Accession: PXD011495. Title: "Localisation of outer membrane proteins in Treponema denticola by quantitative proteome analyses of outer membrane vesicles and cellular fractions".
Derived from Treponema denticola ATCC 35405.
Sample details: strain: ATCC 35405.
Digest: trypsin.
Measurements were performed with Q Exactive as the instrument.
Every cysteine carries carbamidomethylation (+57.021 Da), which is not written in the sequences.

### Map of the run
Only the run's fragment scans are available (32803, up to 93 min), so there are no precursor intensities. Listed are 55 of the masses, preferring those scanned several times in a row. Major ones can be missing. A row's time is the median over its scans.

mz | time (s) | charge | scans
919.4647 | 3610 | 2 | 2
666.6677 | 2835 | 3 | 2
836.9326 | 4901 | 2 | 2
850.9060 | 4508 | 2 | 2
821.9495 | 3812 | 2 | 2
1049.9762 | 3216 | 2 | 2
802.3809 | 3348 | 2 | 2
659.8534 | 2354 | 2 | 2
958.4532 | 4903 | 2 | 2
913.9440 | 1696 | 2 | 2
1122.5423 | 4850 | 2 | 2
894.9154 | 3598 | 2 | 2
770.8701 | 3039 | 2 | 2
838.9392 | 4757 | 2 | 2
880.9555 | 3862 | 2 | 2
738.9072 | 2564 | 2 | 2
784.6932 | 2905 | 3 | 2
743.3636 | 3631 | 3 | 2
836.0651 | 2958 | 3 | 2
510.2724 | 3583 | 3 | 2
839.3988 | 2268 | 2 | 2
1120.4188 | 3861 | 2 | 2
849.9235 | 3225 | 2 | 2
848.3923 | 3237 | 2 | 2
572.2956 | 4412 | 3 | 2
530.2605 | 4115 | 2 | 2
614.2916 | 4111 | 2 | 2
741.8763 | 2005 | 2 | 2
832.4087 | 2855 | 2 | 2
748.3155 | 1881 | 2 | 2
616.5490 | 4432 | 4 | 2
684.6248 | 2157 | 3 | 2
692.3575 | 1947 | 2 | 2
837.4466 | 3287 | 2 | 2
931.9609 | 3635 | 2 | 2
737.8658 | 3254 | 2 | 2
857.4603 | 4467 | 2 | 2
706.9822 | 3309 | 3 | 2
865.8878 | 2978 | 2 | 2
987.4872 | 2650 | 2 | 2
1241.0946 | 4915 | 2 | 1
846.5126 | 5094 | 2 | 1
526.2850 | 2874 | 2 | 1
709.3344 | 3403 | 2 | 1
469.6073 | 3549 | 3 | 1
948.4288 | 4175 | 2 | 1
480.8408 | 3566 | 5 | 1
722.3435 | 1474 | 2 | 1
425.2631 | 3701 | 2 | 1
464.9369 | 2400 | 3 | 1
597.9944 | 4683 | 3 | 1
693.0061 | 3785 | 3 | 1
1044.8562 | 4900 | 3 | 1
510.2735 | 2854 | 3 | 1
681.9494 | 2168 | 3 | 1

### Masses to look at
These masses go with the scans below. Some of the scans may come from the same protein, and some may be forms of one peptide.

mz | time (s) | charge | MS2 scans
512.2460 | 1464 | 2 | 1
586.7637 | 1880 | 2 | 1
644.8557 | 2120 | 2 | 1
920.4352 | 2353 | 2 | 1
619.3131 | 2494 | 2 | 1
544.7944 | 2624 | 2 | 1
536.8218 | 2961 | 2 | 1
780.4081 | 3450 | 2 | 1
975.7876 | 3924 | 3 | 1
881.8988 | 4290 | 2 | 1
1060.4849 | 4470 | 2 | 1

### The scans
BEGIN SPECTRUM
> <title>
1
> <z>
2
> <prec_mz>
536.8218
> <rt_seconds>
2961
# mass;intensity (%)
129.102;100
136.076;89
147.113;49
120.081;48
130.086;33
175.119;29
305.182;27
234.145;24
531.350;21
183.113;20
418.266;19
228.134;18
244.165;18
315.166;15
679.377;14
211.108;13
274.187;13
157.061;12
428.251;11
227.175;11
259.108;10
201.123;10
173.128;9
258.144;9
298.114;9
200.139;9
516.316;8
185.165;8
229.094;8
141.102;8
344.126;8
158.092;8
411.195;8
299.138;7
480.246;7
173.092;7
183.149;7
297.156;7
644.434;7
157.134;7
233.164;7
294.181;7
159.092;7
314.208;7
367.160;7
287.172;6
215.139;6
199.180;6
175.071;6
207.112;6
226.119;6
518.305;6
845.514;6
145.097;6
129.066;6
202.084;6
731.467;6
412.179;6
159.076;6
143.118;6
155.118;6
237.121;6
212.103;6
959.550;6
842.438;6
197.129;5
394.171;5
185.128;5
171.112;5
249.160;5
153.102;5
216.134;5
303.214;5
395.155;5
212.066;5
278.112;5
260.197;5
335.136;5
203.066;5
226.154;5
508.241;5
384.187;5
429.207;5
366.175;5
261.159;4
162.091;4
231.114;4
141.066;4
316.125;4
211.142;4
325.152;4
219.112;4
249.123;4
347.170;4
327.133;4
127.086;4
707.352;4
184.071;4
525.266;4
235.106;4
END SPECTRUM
Ion assignments: 129.102 -> y1-H2O, 130.086 -> y1-NH3, 147.113 -> y1, 200.139 -> a2, 211.108 -> b2-NH3, 216.134 -> y2-H2O, 228.134 -> b2, 234.145 -> y2, 287.172 -> y3-H2O, 297.156 -> int(NSI-H2O), 298.114 -> int(NNS-H2O), 305.182 -> y3, 314.208 -> y6-NH3++, 315.166 -> int(NSI), 316.125 -> int(NNS), 325.152 -> b3-NH3, 411.195 -> b4-H2O, 412.179 -> b4-NH3, 418.266 -> y4, 428.251 -> int(NSIL), 429.207 -> b4, 525.266 -> b5-NH3, 531.350 -> y5, 644.434 -> y6, 731.467 -> y7, 845.514 -> y8, 959.550 -> y9
Proposed peptides:
  INNSILLASK (0.99)
From: YD repeat protein (TDE_1558, Q73MF0)

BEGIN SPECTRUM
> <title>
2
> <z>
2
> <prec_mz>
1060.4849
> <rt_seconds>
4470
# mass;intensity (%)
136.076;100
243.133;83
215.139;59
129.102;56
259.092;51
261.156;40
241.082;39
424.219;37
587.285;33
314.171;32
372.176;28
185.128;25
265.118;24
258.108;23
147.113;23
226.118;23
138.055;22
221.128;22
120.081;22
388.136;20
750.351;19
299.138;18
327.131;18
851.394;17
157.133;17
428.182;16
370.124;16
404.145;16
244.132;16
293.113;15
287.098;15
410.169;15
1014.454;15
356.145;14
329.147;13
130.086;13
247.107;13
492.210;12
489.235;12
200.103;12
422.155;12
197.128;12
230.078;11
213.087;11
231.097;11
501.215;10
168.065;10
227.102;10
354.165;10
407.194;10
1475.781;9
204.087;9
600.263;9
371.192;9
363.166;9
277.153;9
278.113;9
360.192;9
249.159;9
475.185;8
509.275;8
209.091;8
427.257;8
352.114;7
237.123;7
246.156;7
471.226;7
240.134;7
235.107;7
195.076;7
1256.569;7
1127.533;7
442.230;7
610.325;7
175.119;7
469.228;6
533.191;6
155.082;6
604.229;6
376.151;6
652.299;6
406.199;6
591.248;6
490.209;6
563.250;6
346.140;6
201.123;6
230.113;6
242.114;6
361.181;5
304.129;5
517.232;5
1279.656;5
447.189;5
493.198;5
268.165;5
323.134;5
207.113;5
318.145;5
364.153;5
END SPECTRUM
Ion assignments: 129.102 -> y1-H2O, 130.086 -> y1-NH3, 136.076 -> immonium Y, 147.113 -> y1, 215.139 -> a2, 243.133 -> b2, 244.132 -> y2-NH3, 261.156 -> y2, 329.147 -> int(AQE), 354.165 -> b3-H2O, 363.166 -> int(YAQ), 370.124 -> int(EEE-H2O), 371.192 -> int(QEI), 372.176 -> b3, 388.136 -> int(EEE), 404.145 -> int(EEY-H2O), 406.199 -> int(EIY), 407.194 -> y3-NH3, 410.169 -> int(YTY-H2O), 422.155 -> int(EEY), 424.219 -> y3, 428.182 -> int(YTY), 442.230 -> int(AQEI), 492.210 -> int(EYAQ), 501.215 -> b4, 587.285 -> y4, 591.248 -> int(YTYY), 750.351 -> y5, 851.394 -> y6, 1014.454 -> y7, 1127.533 -> y8, 1256.569 -> y9
Proposed peptides:
  IEEEYAQEIYTYYYNK isolated at M+1 (0.99)
From: YD repeat protein (TDE_1558, Q73MF0)

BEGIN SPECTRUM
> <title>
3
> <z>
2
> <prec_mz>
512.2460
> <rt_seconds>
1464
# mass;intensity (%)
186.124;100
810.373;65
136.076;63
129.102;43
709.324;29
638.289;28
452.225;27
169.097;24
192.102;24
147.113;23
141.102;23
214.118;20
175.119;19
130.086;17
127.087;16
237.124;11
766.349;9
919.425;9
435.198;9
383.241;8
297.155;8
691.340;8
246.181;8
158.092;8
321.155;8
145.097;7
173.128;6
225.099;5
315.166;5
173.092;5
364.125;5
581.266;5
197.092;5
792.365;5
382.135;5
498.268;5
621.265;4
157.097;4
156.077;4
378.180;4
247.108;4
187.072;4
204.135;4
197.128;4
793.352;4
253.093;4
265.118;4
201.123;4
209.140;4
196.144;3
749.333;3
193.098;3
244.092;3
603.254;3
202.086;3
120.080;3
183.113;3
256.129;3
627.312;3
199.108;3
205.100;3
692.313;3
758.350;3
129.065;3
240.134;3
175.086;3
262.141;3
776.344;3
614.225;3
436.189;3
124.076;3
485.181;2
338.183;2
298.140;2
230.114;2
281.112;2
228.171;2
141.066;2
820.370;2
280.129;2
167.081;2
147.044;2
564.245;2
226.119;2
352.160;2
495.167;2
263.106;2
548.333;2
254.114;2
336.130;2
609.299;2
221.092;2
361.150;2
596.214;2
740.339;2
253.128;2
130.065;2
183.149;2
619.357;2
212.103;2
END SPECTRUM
Ion assignments: 129.065 -> int(AG), 136.076 -> immonium Y, 145.097 -> int(TA-CO), 158.092 -> y1-NH3, 173.092 -> int(TA), 173.128 -> int(VT-CO), 175.119 -> y1, 183.113 -> int(VT-H2O), 186.124 -> a2, 187.072 -> int(GE), 193.098 -> int(GY-CO), 197.092 -> b2-NH3, 201.123 -> int(VT), 212.103 -> int(TAG-H2O), 214.118 -> b2, 221.092 -> int(GY), 230.114 -> int(TAG), 244.092 -> int(GEG), 297.155 -> b3-H2O, 298.140 -> b3-NH3, 315.166 -> b3, 321.155 -> y2-NH3, 338.183 -> y2, 378.180 -> y3-NH3, 435.198 -> y4-NH3, 452.225 -> y4, 564.245 -> y5-NH3, 581.266 -> y5, 621.265 -> y6-NH3, 638.289 -> y6, 709.324 -> y7, 792.365 -> y8-H2O, 793.352 -> y8-NH3, 810.373 -> y8
Proposed peptides:
  NVTAGEGGYR (0.99)
From: YD repeat protein (TDE_1558, Q73MF0)

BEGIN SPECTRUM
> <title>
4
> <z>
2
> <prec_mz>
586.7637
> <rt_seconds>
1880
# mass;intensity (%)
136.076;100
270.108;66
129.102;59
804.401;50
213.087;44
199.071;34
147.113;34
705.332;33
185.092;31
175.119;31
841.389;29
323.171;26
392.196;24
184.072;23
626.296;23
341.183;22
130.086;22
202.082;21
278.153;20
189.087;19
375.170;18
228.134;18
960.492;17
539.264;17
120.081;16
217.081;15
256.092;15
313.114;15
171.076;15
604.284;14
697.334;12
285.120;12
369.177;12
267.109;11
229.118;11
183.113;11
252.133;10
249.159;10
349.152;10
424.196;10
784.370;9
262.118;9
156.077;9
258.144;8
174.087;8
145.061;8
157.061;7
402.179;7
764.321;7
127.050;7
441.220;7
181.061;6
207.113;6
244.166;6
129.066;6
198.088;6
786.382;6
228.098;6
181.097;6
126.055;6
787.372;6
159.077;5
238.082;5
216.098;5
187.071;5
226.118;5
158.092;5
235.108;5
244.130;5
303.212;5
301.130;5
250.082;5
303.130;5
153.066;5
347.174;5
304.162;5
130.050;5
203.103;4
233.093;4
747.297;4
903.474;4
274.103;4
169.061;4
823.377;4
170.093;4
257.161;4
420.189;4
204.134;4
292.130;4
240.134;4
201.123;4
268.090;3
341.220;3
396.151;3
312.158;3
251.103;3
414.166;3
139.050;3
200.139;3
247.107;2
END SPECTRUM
Ion assignments: 120.081 -> immonium F, 129.102 -> y1-H2O, 130.086 -> y1-NH3, 147.113 -> y1, 174.087 -> a3, 184.072 -> b3-H2O, 198.088 -> int(GSA-H2O), 202.082 -> b3, 216.098 -> int(GSA), 256.092 -> int(GSE-H2O), 274.103 -> int(GSE), 278.153 -> y2, 303.130 -> int(GSAS), 313.114 -> b4-H2O, 349.152 -> int(SFN), 375.170 -> y3-NH3, 392.196 -> y3, 420.189 -> int(ASFN), 539.264 -> y4, 626.296 -> y5, 697.334 -> y6, 784.370 -> y7, 823.377 -> y8-H2O, 841.389 -> y8
Proposed peptides:
  GGSEGSASFNMK isolated at M+1 (0.90)
From: YD repeat protein (TDE_1558, Q73MF0)

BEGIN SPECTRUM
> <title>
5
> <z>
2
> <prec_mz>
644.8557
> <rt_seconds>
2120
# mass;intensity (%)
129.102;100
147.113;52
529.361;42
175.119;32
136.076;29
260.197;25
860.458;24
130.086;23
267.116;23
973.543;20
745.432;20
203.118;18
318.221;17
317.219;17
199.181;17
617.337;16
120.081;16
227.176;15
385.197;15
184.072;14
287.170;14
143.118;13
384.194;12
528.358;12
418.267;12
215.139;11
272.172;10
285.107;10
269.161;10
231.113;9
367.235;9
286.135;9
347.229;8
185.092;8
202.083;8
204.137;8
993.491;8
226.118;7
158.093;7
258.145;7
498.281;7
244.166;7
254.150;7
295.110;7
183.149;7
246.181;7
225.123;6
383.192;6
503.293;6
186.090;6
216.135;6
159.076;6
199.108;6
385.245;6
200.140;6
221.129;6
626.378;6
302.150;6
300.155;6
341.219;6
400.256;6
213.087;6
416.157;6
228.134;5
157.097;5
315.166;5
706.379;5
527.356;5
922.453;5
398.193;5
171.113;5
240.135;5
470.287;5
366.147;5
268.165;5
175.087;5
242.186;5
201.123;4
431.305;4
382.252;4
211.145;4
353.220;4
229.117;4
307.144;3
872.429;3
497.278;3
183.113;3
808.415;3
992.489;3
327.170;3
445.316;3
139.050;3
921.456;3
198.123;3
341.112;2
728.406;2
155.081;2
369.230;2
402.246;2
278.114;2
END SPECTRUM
Ion assignments: 158.093 -> y1-NH3, 175.119 -> y1, 184.072 -> b3-H2O, 202.083 -> b3, 287.170 -> a4, 315.166 -> b4, 402.246 -> y4, 503.293 -> y5, 617.337 -> y6, 728.406 -> y7-NH3, 745.432 -> y7, 860.458 -> y8, 973.543 -> y9
Proposed peptides:
  GSGILDKNTGGIR isolated at M+1 (0.99)
From: YD repeat protein (TDE_1558, Q73MF0)

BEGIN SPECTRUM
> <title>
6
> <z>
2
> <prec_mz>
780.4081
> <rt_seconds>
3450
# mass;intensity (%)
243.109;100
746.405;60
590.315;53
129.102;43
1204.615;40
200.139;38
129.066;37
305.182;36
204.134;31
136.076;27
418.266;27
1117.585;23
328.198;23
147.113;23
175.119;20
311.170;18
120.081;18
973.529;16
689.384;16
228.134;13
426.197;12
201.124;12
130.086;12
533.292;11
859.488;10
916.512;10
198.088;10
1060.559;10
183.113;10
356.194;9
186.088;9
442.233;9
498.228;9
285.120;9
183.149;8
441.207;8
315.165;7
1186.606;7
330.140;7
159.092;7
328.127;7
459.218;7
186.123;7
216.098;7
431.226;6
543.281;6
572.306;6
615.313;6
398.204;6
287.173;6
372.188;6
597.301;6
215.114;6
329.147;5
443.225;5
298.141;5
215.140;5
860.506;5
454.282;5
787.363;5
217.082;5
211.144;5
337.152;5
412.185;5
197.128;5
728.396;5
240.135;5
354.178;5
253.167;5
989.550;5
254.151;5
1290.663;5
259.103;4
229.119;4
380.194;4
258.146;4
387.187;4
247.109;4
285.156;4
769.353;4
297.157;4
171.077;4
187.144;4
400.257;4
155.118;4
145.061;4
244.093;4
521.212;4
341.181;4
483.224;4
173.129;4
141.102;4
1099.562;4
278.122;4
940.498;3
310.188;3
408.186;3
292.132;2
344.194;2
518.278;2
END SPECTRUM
Ion assignments: 129.066 -> b2, 129.102 -> y1-H2O, 130.086 -> y1-NH3, 145.061 -> int(SG), 147.113 -> y1, 173.129 -> int(IS-CO), 183.113 -> int(IS-H2O), 186.088 -> int(AN), 186.123 -> y2-H2O, 187.144 -> int(LT-CO), 197.128 -> int(LT-H2O), 200.139 -> int(NI-CO), 201.124 -> int(IS), 204.134 -> y2, 215.114 -> a3, 215.140 -> int(LT), 228.134 -> int(NI), 229.119 -> int(DL), 240.135 -> int(ISG-H2O), 243.109 -> b3, 258.146 -> int(ISG), 259.103 -> int(GSGG), 285.156 -> int(GGIG), 287.173 -> y3-H2O, 297.157 -> int(NIS-H2O), 305.182 -> y3, 315.165 -> int(NIS), 328.198 -> a4, 329.147 -> int(GVGD), 356.194 -> b4, 372.188 -> int(NISG), 387.187 -> int(GDLT), 400.257 -> y4-H2O, 418.266 -> y4, 426.197 -> b5-NH3, 443.225 -> b5, 483.224 -> b6-NH3, 533.292 -> y5, 572.306 -> y6-H2O, 590.315 -> y6, 689.384 -> y7, 728.396 -> y8-H2O, 746.405 -> y8, 859.488 -> y9, 916.512 -> y10, 973.529 -> y11, 1060.559 -> y12, 1117.585 -> y13, 1186.606 -> y14-H2O, 1204.615 -> y14
Proposed peptides:
  GANISGSGGIGVGDLTGK (0.99)
From: YD repeat protein (TDE_1558, Q73MF0)

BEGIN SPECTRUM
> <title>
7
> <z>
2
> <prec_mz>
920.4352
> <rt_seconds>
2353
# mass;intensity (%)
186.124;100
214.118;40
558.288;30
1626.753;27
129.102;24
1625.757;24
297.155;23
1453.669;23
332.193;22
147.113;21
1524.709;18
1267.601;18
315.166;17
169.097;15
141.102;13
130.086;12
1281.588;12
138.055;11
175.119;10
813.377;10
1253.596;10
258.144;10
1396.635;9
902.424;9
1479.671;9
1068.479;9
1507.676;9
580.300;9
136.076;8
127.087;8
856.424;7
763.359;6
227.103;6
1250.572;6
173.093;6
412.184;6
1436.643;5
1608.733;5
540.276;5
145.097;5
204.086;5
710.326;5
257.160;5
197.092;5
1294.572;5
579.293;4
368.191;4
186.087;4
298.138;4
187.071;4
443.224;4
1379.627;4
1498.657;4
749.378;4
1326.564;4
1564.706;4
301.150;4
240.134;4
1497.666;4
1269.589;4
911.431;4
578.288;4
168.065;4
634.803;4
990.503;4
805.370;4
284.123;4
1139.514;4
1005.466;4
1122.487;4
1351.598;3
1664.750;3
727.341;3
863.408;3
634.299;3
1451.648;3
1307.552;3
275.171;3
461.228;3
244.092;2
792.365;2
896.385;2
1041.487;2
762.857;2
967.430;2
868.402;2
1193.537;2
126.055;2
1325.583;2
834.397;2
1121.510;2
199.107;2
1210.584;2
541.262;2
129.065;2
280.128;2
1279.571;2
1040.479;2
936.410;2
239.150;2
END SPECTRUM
Ion assignments: 129.065 -> int(AG), 129.102 -> y1-H2O, 130.086 -> y1-NH3, 136.076 -> immonium Y, 145.097 -> int(TA-CO), 147.113 -> y1, 173.093 -> int(TA), 186.087 -> int(GQ), 186.124 -> a2, 187.071 -> int(GE), 197.092 -> b2-NH3, 199.107 -> int(EP-CO), 214.118 -> b2, 227.103 -> int(EP), 244.092 -> int(GEG), 257.160 -> y2-H2O, 258.144 -> y2-NH3, 275.171 -> y2, 284.123 -> int(PEG), 297.155 -> b3-H2O, 298.138 -> b3-NH3, 315.166 -> b3, 332.193 -> y3, 368.191 -> b4-H2O, 412.184 -> int(PEGQ), 443.224 -> b5, 461.228 -> y4, 540.276 -> y5-H2O, 541.262 -> y5-NH3, 558.288 -> y5, 634.299 -> y11++, 634.803 -> y11++ isotope, 727.341 -> y13++, 762.857 -> y14++, 763.359 -> y14++ isotope, 813.377 -> y15++, 834.397 -> y7, 911.431 -> precursor-NH3++, 990.503 -> y8, 1005.466 -> b10, 1210.584 -> y10, 1250.572 -> y11-NH3, 1253.596 -> a12, 1267.601 -> y11, 1281.588 -> b12, 1379.627 -> y12-NH3, 1396.635 -> y12, 1436.643 -> y13-NH3, 1453.669 -> y13, 1507.676 -> b14, 1524.709 -> y14, 1564.706 -> b15, 1608.733 -> y15-NH3, 1625.757 -> y15, 1626.753 -> y15 isotope
Proposed peptides:
  NVTAGEGGYRFEPEGQK isolated at M+1 (0.99)
From: YD repeat protein (TDE_1558, Q73MF0)

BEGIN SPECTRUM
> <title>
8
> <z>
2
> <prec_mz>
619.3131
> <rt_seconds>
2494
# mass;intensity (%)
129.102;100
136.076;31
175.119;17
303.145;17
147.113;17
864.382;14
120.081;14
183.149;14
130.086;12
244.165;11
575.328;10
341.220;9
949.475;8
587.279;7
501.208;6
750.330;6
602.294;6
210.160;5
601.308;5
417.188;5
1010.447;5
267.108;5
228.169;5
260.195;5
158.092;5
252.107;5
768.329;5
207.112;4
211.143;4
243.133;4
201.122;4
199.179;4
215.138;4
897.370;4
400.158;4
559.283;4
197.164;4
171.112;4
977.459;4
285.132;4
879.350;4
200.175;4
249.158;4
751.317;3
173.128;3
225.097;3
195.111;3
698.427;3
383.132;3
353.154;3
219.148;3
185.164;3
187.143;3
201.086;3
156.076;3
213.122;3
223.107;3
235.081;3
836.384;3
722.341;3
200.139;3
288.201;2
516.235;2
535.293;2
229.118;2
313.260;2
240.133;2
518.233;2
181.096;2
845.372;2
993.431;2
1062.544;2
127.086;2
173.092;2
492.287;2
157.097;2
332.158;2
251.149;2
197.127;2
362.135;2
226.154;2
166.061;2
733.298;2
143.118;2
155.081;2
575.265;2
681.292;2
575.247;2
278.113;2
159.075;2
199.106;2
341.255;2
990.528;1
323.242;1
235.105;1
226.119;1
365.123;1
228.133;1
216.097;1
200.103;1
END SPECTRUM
Ion assignments: 120.081 -> immonium F, 136.076 -> immonium Y, 200.175 -> a2, 210.160 -> b2-H2O, 211.143 -> b2-NH3, 228.169 -> b2, 285.132 -> y2-H2O, 303.145 -> y2, 313.260 -> a3, 323.242 -> b3-H2O, 341.255 -> b3, 353.154 -> int(TNH), 400.158 -> y3-NH3, 417.188 -> y3, 501.208 -> y4-NH3, 518.233 -> y4, 681.292 -> y5, 750.330 -> y6-H2O, 751.317 -> y6-NH3, 768.329 -> y6, 879.350 -> y7-H2O, 897.370 -> y7, 993.431 -> y8-NH3, 1010.447 -> y8
Proposed peptides:
  KVIESYTNHF (0.99)
From: YD repeat protein (TDE_1558, Q73MF0)

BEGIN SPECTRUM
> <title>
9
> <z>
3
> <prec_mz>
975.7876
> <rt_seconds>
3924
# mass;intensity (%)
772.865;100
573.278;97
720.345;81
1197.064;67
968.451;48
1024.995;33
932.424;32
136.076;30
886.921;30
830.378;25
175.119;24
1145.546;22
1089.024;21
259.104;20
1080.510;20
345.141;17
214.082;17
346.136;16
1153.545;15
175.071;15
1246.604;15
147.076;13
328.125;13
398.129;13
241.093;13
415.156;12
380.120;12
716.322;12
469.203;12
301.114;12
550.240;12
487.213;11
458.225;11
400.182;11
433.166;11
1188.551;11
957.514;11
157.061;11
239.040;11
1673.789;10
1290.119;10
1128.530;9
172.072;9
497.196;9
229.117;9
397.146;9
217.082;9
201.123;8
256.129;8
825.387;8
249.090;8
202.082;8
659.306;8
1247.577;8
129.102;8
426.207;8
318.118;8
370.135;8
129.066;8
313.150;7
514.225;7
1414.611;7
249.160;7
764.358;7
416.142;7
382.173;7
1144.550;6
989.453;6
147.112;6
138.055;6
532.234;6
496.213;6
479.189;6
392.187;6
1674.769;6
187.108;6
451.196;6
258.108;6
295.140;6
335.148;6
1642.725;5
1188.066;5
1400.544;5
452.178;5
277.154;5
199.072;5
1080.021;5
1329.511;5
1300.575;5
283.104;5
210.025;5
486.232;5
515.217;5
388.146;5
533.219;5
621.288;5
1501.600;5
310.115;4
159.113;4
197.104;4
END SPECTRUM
Ion assignments: 136.076 -> immonium Y, 147.076 -> a2, 157.061 -> b2-H2O, 159.113 -> int(SV-CO), 172.072 -> int(GN), 175.071 -> b2, 175.119 -> y1, 187.108 -> int(SV), 199.072 -> int(SE-H2O), 201.123 -> int(LD-CO), 202.082 -> int(NS), 214.082 -> b3-H2O, 217.082 -> int(SE), 229.117 -> int(LD), 241.093 -> int(SGN-H2O), 249.160 -> int(LY-CO), 258.108 -> int(EQ), 259.104 -> int(SGN), 277.154 -> int(LY), 328.125 -> b4-H2O, 335.148 -> y2, 345.141 -> int(SEQ), 346.136 -> b4, 400.182 -> int(DING), 415.156 -> b5-H2O, 416.142 -> b5-NH3, 426.207 -> int(DGRP), 433.166 -> b5, 458.225 -> int(SEQL), 514.225 -> b6-H2O, 532.234 -> b6, 533.219 -> y4-NH3, 550.240 -> y4, 573.278 -> y10++, 659.306 -> y12++, 716.322 -> y13++, 720.345 -> y6, 764.358 -> y14-NH3++, 772.865 -> y14++, 830.378 -> y15++, 886.921 -> y16++, 932.424 -> y8, 968.451 -> y17++, 989.453 -> b10, 1024.995 -> y18++, 1080.021 -> y19-H2O++, 1080.510 -> y19-NH3++, 1089.024 -> y19++, 1128.530 -> y10-NH3, 1144.550 -> y20-H2O++, 1145.546 -> y10, 1153.545 -> y20++, 1188.066 -> b23++, 1188.551 -> y21-NH3++, 1197.064 -> y21++, 1246.604 -> y22++, 1290.119 -> y23++, 1300.575 -> y12-NH3, 1414.611 -> y13-NH3, 1642.725 -> y15-NH3
Proposed peptides:
  SSGNSVSEQLYLDINGDGRPDAVSQCR isolated at M+1 (0.99)
From: YD repeat protein (TDE_1558, Q73MF0)

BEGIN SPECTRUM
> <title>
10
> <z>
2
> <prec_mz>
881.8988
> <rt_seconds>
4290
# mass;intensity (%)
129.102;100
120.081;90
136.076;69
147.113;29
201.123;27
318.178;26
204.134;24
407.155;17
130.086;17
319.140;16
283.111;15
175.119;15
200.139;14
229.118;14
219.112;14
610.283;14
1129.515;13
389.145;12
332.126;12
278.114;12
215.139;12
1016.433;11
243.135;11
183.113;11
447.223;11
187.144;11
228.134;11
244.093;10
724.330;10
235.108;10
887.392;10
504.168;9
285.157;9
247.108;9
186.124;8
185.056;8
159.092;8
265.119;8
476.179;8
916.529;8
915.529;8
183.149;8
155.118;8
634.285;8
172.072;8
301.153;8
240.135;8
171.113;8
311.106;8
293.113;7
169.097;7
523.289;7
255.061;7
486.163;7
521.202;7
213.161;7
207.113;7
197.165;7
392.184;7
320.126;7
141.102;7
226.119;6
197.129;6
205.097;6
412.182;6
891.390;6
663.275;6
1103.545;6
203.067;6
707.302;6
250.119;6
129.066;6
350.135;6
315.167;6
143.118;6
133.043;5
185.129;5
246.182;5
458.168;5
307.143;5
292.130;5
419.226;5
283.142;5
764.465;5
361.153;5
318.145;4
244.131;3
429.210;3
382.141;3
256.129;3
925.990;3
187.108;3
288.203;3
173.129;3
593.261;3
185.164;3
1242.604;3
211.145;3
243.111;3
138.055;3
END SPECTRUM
Ion assignments: 120.081 -> immonium F, 129.102 -> y1-H2O, 130.086 -> y1-NH3, 136.076 -> immonium Y, 147.113 -> y1, 172.072 -> int(GN), 185.056 -> b2-H2O, 186.124 -> y2-H2O, 187.108 -> y2-NH3, 200.139 -> int(NI-CO), 203.067 -> b2, 204.134 -> y2, 205.097 -> int(FG), 207.113 -> int(SF-CO), 215.139 -> int(IE-CO), 228.134 -> int(NI), 235.108 -> int(SF), 243.135 -> int(IE), 244.093 -> int(EN), 250.119 -> int(YN-CO), 265.119 -> int(EY-CO), 278.114 -> int(YN), 285.157 -> int(GNI), 292.130 -> int(SFG), 293.113 -> int(EY), 301.153 -> y3-NH3, 318.178 -> y3, 319.140 -> int(FGN), 332.126 -> b3-H2O, 350.135 -> b3, 389.145 -> b4-H2O, 407.155 -> b4, 429.210 -> y4-H2O, 447.223 -> y4, 504.168 -> b5-NH3, 521.202 -> b5, 593.261 -> y5-NH3, 610.283 -> y5, 634.285 -> b6, 707.302 -> y6-NH3, 724.330 -> y6, 887.392 -> y7, 1016.433 -> y8, 1129.515 -> y9, 1242.604 -> y10
Proposed peptides:
  DSFGNIIEYNYENGK (0.99)
From: YD repeat protein (TDE_1558, Q73MF0)

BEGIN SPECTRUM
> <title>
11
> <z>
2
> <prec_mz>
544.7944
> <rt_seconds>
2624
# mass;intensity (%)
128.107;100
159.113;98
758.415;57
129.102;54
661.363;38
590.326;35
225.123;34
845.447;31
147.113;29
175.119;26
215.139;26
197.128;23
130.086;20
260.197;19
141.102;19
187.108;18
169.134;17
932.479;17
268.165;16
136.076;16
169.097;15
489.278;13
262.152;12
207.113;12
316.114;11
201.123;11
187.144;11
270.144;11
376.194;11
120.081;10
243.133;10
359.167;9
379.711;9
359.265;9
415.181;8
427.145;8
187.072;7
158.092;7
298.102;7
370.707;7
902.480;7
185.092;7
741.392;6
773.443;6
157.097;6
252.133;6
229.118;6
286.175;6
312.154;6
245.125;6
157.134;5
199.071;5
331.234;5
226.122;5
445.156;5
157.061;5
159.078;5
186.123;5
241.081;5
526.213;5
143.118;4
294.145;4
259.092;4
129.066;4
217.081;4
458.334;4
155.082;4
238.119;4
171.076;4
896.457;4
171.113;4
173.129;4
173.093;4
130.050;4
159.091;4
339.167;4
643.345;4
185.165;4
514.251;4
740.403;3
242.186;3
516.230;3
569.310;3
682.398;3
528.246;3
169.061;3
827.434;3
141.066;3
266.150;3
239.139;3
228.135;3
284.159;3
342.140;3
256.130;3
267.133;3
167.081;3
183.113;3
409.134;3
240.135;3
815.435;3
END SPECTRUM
Ion assignments: 129.102 -> y1-H2O, 130.086 -> y1-NH3, 147.113 -> y1, 159.113 -> a2, 169.097 -> b2-H2O, 187.108 -> b2, 242.186 -> y2-H2O, 260.197 -> y2, 359.265 -> y3, 458.334 -> y4, 773.443 -> y7, 902.480 -> y8
Proposed peptides:
  SVEGEEVVLK (0.85)
From: YD repeat protein (TDE_1558, Q73MF0)

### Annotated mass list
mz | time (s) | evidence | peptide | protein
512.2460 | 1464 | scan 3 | NVTAGEGGYR | YD repeat protein (Q73MF0)
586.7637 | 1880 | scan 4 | GGSEGSASFNMK isolated at M+1 | YD repeat protein (Q73MF0)
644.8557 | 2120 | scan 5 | GSGILDKNTGGIR isolated at M+1 | YD repeat protein (Q73MF0)
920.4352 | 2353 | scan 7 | NVTAGEGGYRFEPEGQK isolated at M+1 | YD repeat protein (Q73MF0)
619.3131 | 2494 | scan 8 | KVIESYTNHF | YD repeat protein (Q73MF0)
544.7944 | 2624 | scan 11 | SVEGEEVVLK | YD repeat protein (Q73MF0)
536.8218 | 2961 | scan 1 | INNSILLASK | YD repeat protein (Q73MF0)
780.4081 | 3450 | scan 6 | GANISGSGGIGVGDLTGK | YD repeat protein (Q73MF0)
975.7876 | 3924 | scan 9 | SSGNSVSEQLYLDINGDGRPDAVSQCR isolated at M+1 | YD repeat protein (Q73MF0)
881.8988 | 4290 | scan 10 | DSFGNIIEYNYENGK | YD repeat protein (Q73MF0)
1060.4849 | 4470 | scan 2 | IEEEYAQEIYTYYYNK isolated at M+1 | YD repeat protein (Q73MF0)

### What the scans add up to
- Scans 1, 2, 3, 4, 5, 6, 7, 8, 9, 10 and 11: 11 peptides of YD repeat protein (TDE_1558, Q73MF0). These scans cover residues 43-52, 96-112, 127-142, 160-169, 213-224, 354-378, 489-501, 509-526 and 540-566 of its 3320 residues.